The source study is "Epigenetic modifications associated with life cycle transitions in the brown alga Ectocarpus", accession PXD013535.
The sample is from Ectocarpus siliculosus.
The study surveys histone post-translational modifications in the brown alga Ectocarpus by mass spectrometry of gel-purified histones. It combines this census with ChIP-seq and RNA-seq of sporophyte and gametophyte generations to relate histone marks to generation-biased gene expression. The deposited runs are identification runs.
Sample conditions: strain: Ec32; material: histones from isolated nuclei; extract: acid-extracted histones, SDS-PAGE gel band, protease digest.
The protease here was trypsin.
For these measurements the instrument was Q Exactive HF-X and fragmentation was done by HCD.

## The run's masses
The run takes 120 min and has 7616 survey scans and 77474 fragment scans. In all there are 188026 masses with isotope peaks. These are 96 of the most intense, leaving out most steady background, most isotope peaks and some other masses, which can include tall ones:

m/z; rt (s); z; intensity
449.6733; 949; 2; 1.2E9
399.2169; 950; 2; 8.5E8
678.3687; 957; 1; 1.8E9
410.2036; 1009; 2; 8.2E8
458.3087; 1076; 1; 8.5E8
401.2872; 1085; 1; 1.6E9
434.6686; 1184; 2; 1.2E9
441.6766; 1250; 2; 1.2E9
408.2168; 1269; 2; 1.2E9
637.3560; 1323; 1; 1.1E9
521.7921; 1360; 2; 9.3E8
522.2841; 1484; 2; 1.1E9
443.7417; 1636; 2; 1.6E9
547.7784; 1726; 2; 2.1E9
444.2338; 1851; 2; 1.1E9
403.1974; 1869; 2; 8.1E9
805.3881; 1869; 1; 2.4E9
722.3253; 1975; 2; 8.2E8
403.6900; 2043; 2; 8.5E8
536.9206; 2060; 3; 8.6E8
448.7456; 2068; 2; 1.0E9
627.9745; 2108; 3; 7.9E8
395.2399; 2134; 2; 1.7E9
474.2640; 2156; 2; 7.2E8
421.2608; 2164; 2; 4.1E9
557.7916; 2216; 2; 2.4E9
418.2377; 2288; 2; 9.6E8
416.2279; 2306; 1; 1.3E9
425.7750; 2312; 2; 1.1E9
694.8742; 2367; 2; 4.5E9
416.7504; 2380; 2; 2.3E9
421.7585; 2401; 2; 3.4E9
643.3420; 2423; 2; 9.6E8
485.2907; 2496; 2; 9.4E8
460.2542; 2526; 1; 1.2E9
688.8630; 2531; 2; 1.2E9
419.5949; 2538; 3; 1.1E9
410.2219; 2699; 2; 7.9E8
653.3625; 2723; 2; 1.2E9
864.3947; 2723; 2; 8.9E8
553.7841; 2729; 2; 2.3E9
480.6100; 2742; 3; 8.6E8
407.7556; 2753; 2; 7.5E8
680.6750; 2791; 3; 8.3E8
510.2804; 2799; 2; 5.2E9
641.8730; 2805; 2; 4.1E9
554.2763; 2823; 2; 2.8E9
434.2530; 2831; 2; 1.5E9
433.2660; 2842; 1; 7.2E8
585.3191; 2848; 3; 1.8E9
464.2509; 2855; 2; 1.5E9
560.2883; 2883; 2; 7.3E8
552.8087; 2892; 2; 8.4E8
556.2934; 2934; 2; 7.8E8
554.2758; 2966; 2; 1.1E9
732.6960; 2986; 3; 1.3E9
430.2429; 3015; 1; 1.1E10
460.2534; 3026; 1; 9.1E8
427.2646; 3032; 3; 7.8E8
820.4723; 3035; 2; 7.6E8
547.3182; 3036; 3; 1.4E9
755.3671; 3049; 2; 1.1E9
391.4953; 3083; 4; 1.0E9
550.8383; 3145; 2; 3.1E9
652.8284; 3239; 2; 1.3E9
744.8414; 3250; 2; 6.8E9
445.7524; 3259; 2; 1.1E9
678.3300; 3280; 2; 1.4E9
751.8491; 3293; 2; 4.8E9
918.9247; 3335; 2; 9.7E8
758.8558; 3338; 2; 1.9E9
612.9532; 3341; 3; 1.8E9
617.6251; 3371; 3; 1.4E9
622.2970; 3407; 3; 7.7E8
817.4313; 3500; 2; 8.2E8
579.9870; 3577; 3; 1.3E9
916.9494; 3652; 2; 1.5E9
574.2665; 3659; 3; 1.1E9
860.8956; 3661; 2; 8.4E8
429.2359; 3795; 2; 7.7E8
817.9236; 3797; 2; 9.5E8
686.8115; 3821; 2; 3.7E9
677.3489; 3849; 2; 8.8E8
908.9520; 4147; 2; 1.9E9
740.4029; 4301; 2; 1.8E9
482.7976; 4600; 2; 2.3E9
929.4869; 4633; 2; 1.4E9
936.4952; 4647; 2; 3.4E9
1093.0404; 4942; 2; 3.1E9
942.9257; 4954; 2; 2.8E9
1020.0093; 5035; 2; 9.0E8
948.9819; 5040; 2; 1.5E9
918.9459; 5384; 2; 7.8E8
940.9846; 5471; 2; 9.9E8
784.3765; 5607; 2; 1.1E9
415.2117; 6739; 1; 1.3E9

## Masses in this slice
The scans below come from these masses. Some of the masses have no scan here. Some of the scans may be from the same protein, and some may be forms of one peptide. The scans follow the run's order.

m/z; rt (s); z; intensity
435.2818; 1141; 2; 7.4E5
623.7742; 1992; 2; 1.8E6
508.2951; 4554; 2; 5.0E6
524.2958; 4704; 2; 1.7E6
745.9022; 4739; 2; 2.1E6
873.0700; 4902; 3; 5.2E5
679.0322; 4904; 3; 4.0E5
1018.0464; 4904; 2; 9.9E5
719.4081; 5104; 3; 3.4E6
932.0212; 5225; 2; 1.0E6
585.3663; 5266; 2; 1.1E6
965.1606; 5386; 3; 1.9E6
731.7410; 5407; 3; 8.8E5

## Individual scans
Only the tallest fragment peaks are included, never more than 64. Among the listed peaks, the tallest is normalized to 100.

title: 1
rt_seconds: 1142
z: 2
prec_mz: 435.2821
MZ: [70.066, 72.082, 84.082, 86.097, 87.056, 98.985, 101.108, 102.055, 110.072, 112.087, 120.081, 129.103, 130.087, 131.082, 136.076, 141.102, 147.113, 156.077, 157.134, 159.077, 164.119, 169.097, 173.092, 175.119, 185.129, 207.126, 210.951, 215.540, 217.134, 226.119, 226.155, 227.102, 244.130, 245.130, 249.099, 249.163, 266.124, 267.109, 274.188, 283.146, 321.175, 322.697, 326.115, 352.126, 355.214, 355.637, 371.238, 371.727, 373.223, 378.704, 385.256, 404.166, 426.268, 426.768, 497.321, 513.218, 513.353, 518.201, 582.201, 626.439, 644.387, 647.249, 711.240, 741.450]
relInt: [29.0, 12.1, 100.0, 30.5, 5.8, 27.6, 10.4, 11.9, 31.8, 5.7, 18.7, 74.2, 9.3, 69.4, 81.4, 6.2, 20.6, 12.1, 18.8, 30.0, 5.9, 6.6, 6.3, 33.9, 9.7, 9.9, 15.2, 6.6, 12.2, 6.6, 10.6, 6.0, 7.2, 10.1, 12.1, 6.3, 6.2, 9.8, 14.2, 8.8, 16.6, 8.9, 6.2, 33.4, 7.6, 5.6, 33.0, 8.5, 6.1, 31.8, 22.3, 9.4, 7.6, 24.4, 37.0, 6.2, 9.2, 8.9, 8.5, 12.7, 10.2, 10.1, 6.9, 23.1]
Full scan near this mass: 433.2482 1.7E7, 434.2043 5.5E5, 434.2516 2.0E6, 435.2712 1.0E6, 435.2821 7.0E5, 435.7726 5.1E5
Peptide matches:
#1 KDLKPIR | 98%
Source protein: Uncharacterized protein (Esi_0016_0015, D7FLG9)
Identified fragments:
mz,ion
84.08,immonium K-NH3
175.12,y1
371.24,y6++
86.10,immonium L/I
70.07,immonium P
426.77,parent-NH3++
385.26,y3
626.44,y5
101.11,a1
513.35,y4
244.13,b2
226.12,b2-H2O
227.10,b2-NH3
112.09,immonium R-NH3

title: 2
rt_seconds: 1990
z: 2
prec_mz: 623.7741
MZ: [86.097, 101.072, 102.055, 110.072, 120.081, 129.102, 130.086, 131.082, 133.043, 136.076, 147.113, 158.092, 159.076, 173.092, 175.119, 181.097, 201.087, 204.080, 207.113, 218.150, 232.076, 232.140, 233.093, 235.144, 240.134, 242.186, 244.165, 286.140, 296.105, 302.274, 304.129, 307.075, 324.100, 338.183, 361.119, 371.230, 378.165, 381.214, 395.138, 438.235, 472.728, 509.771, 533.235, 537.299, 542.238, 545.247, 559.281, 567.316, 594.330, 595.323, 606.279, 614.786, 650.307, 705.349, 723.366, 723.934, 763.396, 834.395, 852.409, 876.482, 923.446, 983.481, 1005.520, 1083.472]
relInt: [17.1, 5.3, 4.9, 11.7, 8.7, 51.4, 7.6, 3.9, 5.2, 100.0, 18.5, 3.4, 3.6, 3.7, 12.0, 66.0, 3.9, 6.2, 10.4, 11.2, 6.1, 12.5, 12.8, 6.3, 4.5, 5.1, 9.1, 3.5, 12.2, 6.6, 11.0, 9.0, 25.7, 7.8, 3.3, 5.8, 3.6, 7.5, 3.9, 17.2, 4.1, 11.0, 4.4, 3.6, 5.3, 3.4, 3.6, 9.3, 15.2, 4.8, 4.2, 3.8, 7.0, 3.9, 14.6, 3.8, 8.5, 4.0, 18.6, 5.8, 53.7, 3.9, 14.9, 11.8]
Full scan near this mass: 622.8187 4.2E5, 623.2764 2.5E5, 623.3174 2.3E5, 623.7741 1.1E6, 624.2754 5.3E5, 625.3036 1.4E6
Peptide matches:
#1 YC(cam)AEEGVGYAK | 99%
Source protein: Uncharacterized protein (Esi_0016_0015, D7FLG9)
Identified fragments:
mz,ion
136.08,immonium Y
923.45,y9
129.10,y1-H2O
324.10,b2
852.41,y8
147.11,y1
438.24,y4
594.33,y6
723.37,y7
296.11,a2
1083.47,y10
218.15,y2
130.09,y1-NH3
381.21,y3
204.08,C(cam)A-CO internal
232.08,C(cam)A internal
542.24,y10++
133.04,immonium C(cam)
102.06,immonium E
533.24,y10-H2O++
834.40,y8-H2O
395.14,b3
705.35,y7-H2O
201.09,AE internal
173.09,AE-CO internal
537.30,y5
286.14,EGV internal
361.12,C(cam)AE internal

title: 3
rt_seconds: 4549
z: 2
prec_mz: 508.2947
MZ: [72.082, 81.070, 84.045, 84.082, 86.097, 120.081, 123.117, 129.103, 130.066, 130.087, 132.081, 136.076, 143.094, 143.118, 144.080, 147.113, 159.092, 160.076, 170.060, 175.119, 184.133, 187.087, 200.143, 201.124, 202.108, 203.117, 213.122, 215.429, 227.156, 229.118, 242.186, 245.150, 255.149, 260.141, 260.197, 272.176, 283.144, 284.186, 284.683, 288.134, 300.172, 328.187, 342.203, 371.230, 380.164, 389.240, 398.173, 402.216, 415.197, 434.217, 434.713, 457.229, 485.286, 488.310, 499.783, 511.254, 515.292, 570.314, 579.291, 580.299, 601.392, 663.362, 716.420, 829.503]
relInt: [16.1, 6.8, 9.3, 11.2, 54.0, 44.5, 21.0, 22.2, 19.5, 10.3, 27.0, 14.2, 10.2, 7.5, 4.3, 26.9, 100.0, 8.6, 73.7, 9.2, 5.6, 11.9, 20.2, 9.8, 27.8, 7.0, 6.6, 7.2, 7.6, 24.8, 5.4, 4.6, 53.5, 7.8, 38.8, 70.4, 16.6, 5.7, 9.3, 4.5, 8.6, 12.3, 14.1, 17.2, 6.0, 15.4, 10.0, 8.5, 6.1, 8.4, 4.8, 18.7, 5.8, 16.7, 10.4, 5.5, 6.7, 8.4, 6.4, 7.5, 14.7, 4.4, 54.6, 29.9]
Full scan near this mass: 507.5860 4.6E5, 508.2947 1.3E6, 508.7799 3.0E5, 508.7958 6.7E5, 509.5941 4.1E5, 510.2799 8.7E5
Peptide matches:
#1 WLDIVELK | 99%
Source protein: Uncharacterized protein (Esi_0016_0015, D7FLG9)
Identified fragments:
mz,ion
159.09,immonium W
272.18,a2
716.42,y6
86.10,immonium L/I
260.20,y2
829.50,y7
147.11,y1
229.12,LD internal
129.10,y1-H2O
457.23,DIVE internal
371.23,y3-H2O
488.31,y4
72.08,immonium V
389.24,y3
601.39,y5
342.20,LDI internal
328.19,DIV internal
84.08,immonium K-NH3
499.78,parent-NH3++
130.09,y1-NH3
201.12,LD-CO internal
84.05,immonium E-H2O
300.17,b2
415.20,b3
242.19,y2-H2O

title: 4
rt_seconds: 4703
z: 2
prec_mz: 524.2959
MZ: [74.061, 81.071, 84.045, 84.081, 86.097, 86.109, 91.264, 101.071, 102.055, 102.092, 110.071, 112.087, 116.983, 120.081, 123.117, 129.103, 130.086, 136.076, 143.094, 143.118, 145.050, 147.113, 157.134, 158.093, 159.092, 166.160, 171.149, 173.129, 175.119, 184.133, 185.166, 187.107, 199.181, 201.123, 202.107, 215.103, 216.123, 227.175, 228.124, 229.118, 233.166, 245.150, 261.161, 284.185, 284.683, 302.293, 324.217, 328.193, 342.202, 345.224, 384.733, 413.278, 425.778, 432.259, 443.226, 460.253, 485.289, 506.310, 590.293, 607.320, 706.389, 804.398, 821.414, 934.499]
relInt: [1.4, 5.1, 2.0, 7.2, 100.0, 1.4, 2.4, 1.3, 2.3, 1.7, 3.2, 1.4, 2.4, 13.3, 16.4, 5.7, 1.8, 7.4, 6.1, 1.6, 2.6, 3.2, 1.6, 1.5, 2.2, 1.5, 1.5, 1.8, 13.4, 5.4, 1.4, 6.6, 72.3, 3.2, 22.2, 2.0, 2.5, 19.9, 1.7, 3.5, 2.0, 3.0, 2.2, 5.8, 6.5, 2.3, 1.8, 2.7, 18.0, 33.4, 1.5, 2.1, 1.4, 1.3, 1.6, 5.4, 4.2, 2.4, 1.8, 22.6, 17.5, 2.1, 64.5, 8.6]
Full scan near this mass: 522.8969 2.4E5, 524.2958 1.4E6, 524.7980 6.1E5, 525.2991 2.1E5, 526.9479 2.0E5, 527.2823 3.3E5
Peptide matches:
#1 LLDVFDGLR | 99%
Source protein: LRR-GTPase of the ROCO family (Esi_0032_0115, D7FX56)
Identified fragments:
mz,ion
86.10,immonium L/I
199.18,a2
821.41,y7
345.22,y3
607.32,y5
227.18,b2
342.20,b3
706.39,y6
175.12,y1
120.08,immonium F
934.50,y8
187.11,DV-CO internal
460.25,y4
229.12,LD internal
201.12,LD-CO internal
215.10,DV internal
590.29,y5-NH3
443.23,y4-NH3
158.09,y1-NH3
112.09,immonium R-NH3

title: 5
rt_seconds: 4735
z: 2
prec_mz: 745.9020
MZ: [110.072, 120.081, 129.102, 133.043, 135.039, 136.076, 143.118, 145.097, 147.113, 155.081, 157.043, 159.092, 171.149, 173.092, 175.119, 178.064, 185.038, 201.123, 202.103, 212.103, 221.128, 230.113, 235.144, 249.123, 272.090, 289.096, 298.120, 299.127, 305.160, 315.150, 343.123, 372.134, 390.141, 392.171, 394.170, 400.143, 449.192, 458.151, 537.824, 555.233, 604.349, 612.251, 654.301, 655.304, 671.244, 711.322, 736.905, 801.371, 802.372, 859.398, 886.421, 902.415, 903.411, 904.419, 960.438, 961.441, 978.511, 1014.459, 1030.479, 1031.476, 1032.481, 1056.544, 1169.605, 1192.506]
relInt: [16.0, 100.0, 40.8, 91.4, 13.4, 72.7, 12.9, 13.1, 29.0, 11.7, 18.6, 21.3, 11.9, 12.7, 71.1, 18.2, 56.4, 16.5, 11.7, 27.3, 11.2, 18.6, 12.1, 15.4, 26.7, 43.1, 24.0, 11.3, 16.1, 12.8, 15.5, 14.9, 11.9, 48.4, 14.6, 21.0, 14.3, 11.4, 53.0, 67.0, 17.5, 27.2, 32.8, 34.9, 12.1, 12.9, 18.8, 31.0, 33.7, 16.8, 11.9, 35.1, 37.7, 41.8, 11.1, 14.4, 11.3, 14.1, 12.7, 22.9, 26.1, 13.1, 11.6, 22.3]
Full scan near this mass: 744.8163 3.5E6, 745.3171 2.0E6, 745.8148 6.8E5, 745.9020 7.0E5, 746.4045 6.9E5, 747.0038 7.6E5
Peptide matches:
#1 (ac)-ASTDREALVALFR | 90%
Source protein: LRR-GTPase of the ROCO family (Esi_0032_0115, D7FX56)
Identified fragments:
mz,ion
120.08,immonium F
175.12,y1
537.82,y9++
736.91,parent-H2O++
305.16,y2-NH3
1056.54,b10
173.09,a2
886.42,b8
1169.61,b11

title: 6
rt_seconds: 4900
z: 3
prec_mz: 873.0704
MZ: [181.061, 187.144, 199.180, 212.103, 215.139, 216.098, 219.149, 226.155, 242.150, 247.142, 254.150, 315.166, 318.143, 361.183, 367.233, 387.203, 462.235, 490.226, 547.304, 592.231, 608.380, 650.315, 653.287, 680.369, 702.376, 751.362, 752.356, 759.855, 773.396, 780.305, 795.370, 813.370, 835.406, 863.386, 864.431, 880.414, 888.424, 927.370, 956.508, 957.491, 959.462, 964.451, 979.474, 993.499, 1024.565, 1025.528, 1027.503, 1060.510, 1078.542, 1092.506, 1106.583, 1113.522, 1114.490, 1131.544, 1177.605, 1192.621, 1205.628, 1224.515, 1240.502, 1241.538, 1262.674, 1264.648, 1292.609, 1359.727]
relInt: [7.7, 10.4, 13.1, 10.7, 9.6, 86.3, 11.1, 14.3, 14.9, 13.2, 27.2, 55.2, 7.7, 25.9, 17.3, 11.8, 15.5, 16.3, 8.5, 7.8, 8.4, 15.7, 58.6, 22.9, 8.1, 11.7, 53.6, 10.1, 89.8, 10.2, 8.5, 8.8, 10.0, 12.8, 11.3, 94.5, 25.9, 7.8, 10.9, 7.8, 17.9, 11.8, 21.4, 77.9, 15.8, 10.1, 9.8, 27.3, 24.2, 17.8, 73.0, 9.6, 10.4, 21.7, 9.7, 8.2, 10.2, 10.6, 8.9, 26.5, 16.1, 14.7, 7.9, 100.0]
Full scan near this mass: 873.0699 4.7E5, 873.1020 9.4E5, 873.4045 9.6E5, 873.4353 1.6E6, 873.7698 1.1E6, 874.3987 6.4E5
Peptide matches:
#1 YPHNWWETWSVATADPEVC(cam)VR(me) | 30%
#2 YPHNWWETWSVATADPE(me)VC(cam)VR | 10%
Source protein: Uncharacterized protein (Esi_0016_0015, D7FLG9), if the peptide is right
Identified fragments, taking the likeliest candidate:
mz,ion
773.40,y6
1060.51,y9
888.42,y7
1131.54,y10
959.46,y8
650.32,y12-H2O++
387.20,y6++
547.30,y4

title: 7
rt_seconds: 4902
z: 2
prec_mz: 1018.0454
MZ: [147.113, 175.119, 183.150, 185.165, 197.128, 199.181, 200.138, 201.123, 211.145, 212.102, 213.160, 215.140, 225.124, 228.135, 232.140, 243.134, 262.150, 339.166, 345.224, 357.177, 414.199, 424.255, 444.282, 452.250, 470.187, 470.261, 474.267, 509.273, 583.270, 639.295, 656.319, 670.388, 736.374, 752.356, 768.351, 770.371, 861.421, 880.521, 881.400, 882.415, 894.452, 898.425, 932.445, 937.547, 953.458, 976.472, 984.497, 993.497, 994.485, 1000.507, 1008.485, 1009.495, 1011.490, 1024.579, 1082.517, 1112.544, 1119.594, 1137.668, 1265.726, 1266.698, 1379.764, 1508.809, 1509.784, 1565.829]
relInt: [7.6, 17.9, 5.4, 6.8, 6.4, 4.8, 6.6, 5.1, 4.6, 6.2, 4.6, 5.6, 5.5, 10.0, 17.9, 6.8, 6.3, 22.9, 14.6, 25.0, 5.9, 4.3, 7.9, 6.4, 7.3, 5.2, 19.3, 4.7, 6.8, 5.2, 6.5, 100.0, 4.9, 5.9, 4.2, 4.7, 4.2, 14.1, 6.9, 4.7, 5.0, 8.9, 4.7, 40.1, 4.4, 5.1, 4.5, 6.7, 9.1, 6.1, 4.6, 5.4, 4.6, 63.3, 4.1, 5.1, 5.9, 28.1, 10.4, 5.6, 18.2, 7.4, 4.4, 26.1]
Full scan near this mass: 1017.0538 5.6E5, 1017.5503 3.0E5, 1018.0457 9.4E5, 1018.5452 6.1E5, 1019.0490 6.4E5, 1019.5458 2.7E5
Peptide matches:
#1 ELNLGENQLSGPIPVELGR | 99%
Source protein: LRR-GTPase of the ROCO family (Esi_0032_0115, D7FX56)
Identified fragments:
mz,ion
670.39,y6
1024.58,y10
937.55,y9
1137.67,y11
1565.83,y15
357.18,b3
339.17,b3-H2O
474.27,y4
1379.76,y13
232.14,y2
175.12,y1
345.22,y3
880.52,y8
1265.73,y12
228.14,LN internal
994.49,b9-NH3
898.43,b8
1508.81,y14
881.40,b8-NH3
243.13,b2
993.50,b9-H2O
200.14,LN-CO internal
656.32,b6
197.13,PV internal
452.25,b4-H2O
752.36,b7-H2O
414.20,NLGE internal
215.14,a2
225.12,b2-H2O
183.15,PI-CO internal
639.30,b6-NH3
470.26,b4
201.12,LS internal
509.27,b5-H2O
770.37,b7
211.15,PI internal

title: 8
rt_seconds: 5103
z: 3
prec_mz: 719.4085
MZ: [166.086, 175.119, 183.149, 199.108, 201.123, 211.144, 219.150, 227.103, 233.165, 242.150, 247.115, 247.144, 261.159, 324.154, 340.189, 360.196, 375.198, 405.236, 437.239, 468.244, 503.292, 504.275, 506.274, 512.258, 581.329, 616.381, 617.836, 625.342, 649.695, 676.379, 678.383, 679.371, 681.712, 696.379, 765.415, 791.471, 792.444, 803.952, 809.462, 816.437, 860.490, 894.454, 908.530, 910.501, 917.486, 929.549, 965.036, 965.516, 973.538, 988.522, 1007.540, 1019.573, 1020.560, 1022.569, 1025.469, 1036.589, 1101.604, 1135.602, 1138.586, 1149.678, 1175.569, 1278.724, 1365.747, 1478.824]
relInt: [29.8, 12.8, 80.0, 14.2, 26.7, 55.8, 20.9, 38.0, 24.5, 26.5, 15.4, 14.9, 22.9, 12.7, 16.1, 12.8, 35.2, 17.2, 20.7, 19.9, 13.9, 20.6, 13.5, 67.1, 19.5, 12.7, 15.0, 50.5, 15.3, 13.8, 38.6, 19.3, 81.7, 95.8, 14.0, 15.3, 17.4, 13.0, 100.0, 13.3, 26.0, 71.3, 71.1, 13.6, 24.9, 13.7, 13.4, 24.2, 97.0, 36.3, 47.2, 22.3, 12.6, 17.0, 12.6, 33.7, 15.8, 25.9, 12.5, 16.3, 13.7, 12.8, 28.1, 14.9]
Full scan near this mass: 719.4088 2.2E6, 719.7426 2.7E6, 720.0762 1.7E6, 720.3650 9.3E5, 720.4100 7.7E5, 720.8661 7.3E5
Peptide matches:
#1 IPPELGALSELQVLALHNNK | 99%
Source protein: LRR-GTPase of the ROCO family (Esi_0032_0115, D7FX56)
Identified fragments:
mz,ion
809.46,y7
973.54,y18++
696.38,y6
681.71,y19+++
183.15,a2
908.53,y8
512.26,y4
211.14,b2
625.34,y5
1007.54,b10
678.38,b7
227.10,PE internal
375.20,y3
1036.59,y9
1365.75,y12
201.12,LS internal
242.15,LQ internal
860.49,y16++
261.16,y2
437.24,b4
468.24,PELGA internal
581.33,PELGAL internal
405.24,y7++
1149.68,y10
340.19,PEL internal
791.47,b8
1478.82,y13
199.11,PE-CO internal
803.95,y15++
1278.72,y11
324.15,PPE internal

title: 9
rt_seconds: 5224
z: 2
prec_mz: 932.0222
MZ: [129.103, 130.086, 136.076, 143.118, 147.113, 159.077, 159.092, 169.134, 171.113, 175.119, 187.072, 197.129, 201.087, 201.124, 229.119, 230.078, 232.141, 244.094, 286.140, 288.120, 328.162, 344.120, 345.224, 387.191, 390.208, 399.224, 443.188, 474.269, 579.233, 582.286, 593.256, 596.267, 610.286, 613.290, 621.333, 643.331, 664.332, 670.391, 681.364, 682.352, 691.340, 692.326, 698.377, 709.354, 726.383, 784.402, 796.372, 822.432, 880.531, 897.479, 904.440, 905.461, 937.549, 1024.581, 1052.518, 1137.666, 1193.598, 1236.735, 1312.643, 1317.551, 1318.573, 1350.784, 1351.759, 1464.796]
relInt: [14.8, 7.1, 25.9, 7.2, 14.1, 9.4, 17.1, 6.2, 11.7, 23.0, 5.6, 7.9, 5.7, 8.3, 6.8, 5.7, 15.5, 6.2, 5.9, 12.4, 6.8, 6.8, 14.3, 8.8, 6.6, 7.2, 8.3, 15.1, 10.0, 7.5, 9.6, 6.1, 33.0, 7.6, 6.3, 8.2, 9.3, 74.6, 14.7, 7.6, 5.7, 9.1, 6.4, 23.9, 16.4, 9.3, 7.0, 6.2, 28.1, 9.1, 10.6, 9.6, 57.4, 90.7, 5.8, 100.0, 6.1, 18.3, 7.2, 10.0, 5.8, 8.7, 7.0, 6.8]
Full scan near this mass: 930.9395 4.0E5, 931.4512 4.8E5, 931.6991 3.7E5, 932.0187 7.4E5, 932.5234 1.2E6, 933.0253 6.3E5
Peptide matches:
#1 LGLDNNVLSGPIPVELGR | 99%
Source protein: a variant or close relative of LRR-GTPase of the ROCO family (Esi_0032_0115, D7FX56)
Identified fragments:
mz,ion
1137.67,y11
1024.58,y10
670.39,y6
937.55,y9
610.29,b6-NH3
880.53,y8
709.35,b7-NH3
175.12,y1
1236.74,y12
726.38,b7
232.14,y2
474.27,y4
345.22,y3
171.11,b2
1350.78,y13
201.12,LS internal
443.19,DNNV internal
197.13,PV internal
143.12,a2
399.22,b4
229.12,LD internal
344.12,DNN internal
328.16,NNV internal
822.43,b8-NH3
169.13,PV-CO internal
286.14,GLD internal
230.08,DN internal

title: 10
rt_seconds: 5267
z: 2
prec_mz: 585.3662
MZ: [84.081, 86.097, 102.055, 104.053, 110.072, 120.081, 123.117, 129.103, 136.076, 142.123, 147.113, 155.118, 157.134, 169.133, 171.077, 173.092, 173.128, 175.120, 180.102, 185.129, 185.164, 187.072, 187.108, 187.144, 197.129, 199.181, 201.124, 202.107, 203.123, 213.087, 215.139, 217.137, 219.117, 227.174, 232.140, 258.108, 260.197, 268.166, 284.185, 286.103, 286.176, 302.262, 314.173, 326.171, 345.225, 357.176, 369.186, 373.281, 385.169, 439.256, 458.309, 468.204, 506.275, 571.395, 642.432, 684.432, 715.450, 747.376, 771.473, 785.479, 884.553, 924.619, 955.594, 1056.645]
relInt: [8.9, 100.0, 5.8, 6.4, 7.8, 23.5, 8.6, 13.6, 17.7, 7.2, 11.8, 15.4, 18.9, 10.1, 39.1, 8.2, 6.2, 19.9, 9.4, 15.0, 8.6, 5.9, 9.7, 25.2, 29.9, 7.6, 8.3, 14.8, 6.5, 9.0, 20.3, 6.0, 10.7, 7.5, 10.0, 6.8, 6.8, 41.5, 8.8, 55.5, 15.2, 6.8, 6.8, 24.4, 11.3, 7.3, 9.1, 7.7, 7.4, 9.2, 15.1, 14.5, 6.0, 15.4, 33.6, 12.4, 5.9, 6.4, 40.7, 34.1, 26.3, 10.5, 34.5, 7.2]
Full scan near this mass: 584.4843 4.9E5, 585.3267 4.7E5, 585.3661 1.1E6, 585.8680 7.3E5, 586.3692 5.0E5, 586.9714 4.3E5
Peptide matches:
#1 LTALEALILGR | 99%
Source protein: a variant or close relative of LRR-GTPase of the ROCO family (Esi_0032_0115, D7FX56)
Identified fragments:
mz,ion
86.10,immonium L/I
268.17,b3-H2O
771.47,y7
955.59,y9
642.43,y6
197.13,b2-H2O
884.55,y8
187.14,a2
215.14,b2
175.12,y1
157.13,AL-CO internal
571.40,y5
286.18,b3
458.31,y4
185.13,AL internal
345.23,y3
232.14,y2
173.09,TA internal
199.18,LI-CO internal
227.17,LI internal
1056.65,y10
314.17,ALE internal
102.06,immonium E

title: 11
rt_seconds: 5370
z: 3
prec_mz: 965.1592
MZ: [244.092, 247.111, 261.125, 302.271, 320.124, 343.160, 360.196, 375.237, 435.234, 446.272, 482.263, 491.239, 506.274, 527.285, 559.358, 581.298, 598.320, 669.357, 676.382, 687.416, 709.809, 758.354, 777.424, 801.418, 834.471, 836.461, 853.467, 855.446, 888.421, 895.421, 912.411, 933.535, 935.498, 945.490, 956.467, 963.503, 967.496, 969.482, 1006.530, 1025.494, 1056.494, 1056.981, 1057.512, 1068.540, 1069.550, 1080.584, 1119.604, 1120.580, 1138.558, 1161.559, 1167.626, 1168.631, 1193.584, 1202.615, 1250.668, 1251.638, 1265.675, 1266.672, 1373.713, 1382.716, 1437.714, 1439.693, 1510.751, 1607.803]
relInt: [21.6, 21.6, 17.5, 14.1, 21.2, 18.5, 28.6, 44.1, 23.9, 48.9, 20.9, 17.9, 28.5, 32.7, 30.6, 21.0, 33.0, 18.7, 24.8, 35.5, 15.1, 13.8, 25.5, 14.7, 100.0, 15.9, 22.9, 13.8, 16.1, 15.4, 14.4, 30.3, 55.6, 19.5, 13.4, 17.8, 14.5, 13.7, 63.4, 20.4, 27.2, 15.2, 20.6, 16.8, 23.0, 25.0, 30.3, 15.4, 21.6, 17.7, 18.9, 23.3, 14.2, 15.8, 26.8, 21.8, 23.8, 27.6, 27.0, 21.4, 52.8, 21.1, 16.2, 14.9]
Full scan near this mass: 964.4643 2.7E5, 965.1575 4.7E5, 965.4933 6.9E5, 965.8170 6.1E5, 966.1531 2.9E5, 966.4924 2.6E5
Peptide matches:
#1 AIENVAIAAESSEGIGDGQM(ox)VFQLASLR via the M+1 peak | 90%
Source protein: Uncharacterized protein (Esi_0016_0015, D7FLG9)
Identified fragments:
mz,ion
834.47,y7
1437.71,y13
446.27,y4
375.24,y3
687.42,y6
598.32,b6
527.29,b5
559.36,y5
933.54,y8
1266.67,y11 iso1
1373.71,y13-CH4SO
1080.58,y9
1265.68,y11
1069.55,b11
853.47,b9
1138.56,b12-H2O
581.30,b6-NH3
343.16,ENV internal
836.46,b9-NH3
1607.80,y15

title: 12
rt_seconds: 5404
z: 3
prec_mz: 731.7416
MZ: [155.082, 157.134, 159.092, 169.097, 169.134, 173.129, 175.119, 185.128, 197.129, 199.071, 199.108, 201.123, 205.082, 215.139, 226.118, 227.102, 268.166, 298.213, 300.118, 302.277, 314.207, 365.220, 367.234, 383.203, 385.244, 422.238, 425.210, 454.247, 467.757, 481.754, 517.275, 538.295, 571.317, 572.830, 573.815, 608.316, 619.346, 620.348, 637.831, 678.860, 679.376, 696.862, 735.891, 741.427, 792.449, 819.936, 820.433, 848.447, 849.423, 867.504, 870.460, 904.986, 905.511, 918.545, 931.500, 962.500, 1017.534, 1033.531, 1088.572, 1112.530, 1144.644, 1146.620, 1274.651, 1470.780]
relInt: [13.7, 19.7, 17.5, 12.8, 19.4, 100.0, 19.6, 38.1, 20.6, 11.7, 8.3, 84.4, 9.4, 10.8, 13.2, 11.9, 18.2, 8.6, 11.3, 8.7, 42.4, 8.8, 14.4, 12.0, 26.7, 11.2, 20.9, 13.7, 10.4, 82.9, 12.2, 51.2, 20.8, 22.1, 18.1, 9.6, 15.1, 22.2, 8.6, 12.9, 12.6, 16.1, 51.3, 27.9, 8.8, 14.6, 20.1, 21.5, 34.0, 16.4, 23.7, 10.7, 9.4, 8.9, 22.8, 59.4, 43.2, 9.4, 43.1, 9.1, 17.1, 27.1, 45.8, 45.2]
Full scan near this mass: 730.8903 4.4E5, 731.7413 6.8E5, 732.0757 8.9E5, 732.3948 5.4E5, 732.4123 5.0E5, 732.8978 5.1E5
Peptide matches:
#1 TVLALGPAPVWAFEGISSHLK | 99%
Source protein: peptidyl-tRNA hydrolase (Esi_0305_0017, D7FWG4)
Identified fragments:
mz,ion
173.13,a2
201.12,b2
735.89,y13++
1274.65,y11
1470.78,y13
1017.53,y9
1088.57,y10
314.21,b3
185.13,LA internal
741.43,y7
385.24,b4
870.46,y8
931.50,y18-H2O++
848.45,y16++
571.32,y5
197.13,PV internal
820.43,y15++ iso1
157.13,LA-CO internal
169.13,PV-CO internal
268.17,LGP internal
159.09,immonium W
819.94,y15++
367.23,b4-H2O
454.25,APVW internal
155.08,GP internal
226.12,GPA internal
169.10,PA internal
904.99,y17++
365.22,PAPV internal
637.83,y11++
298.21,LAL internal

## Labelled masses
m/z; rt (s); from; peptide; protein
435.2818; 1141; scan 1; KDLKPIR; Uncharacterized protein (D7FLG9)
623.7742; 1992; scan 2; YC(cam)AEEGVGYAK; Uncharacterized protein (D7FLG9)
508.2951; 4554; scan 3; WLDIVELK; Uncharacterized protein (D7FLG9)
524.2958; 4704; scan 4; LLDVFDGLR; LRR-GTPase of the ROCO family (D7FX56)
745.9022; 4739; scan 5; (ac)-ASTDREALVALFR; LRR-GTPase of the ROCO family (D7FX56)
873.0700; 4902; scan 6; YPHNWWETWSVATADPEVC(cam)VR(me) (only a guess); Uncharacterized protein (D7FLG9), if the peptide is right
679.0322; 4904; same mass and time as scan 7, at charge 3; ELNLGENQLSGPIPVELGR; LRR-GTPase of the ROCO family (D7FX56)
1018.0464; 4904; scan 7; ELNLGENQLSGPIPVELGR; LRR-GTPase of the ROCO family (D7FX56)
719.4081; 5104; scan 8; IPPELGALSELQVLALHNNK; LRR-GTPase of the ROCO family (D7FX56)
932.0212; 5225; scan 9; LGLDNNVLSGPIPVELGR; a variant or close relative of LRR-GTPase of the ROCO family (D7FX56)
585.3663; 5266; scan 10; LTALEALILGR; a variant or close relative of LRR-GTPase of the ROCO family (D7FX56)
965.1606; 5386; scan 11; AIENVAIAAESSEGIGDGQM(ox)VFQLASLR via the M+1 peak; Uncharacterized protein (D7FLG9)
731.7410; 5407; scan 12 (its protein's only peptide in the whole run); TVLALGPAPVWAFEGISSHLK; peptidyl-tRNA hydrolase (D7FWG4) (rests on one peptide)

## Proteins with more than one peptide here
- Scans 1, 2, 3 and 11: 4 peptides of Uncharacterized protein (Esi_0016_0015, D7FLG9). These scans cover residues 14-20, 71-109 and 118-125 of its 200 residues. Scan 6 may belong here too.
- Scans 4, 5, 7, 8, 9 and 10: 6 peptides of LRR-GTPase of the ROCO family (Esi_0032_0115, D7FX56) or of its close relatives.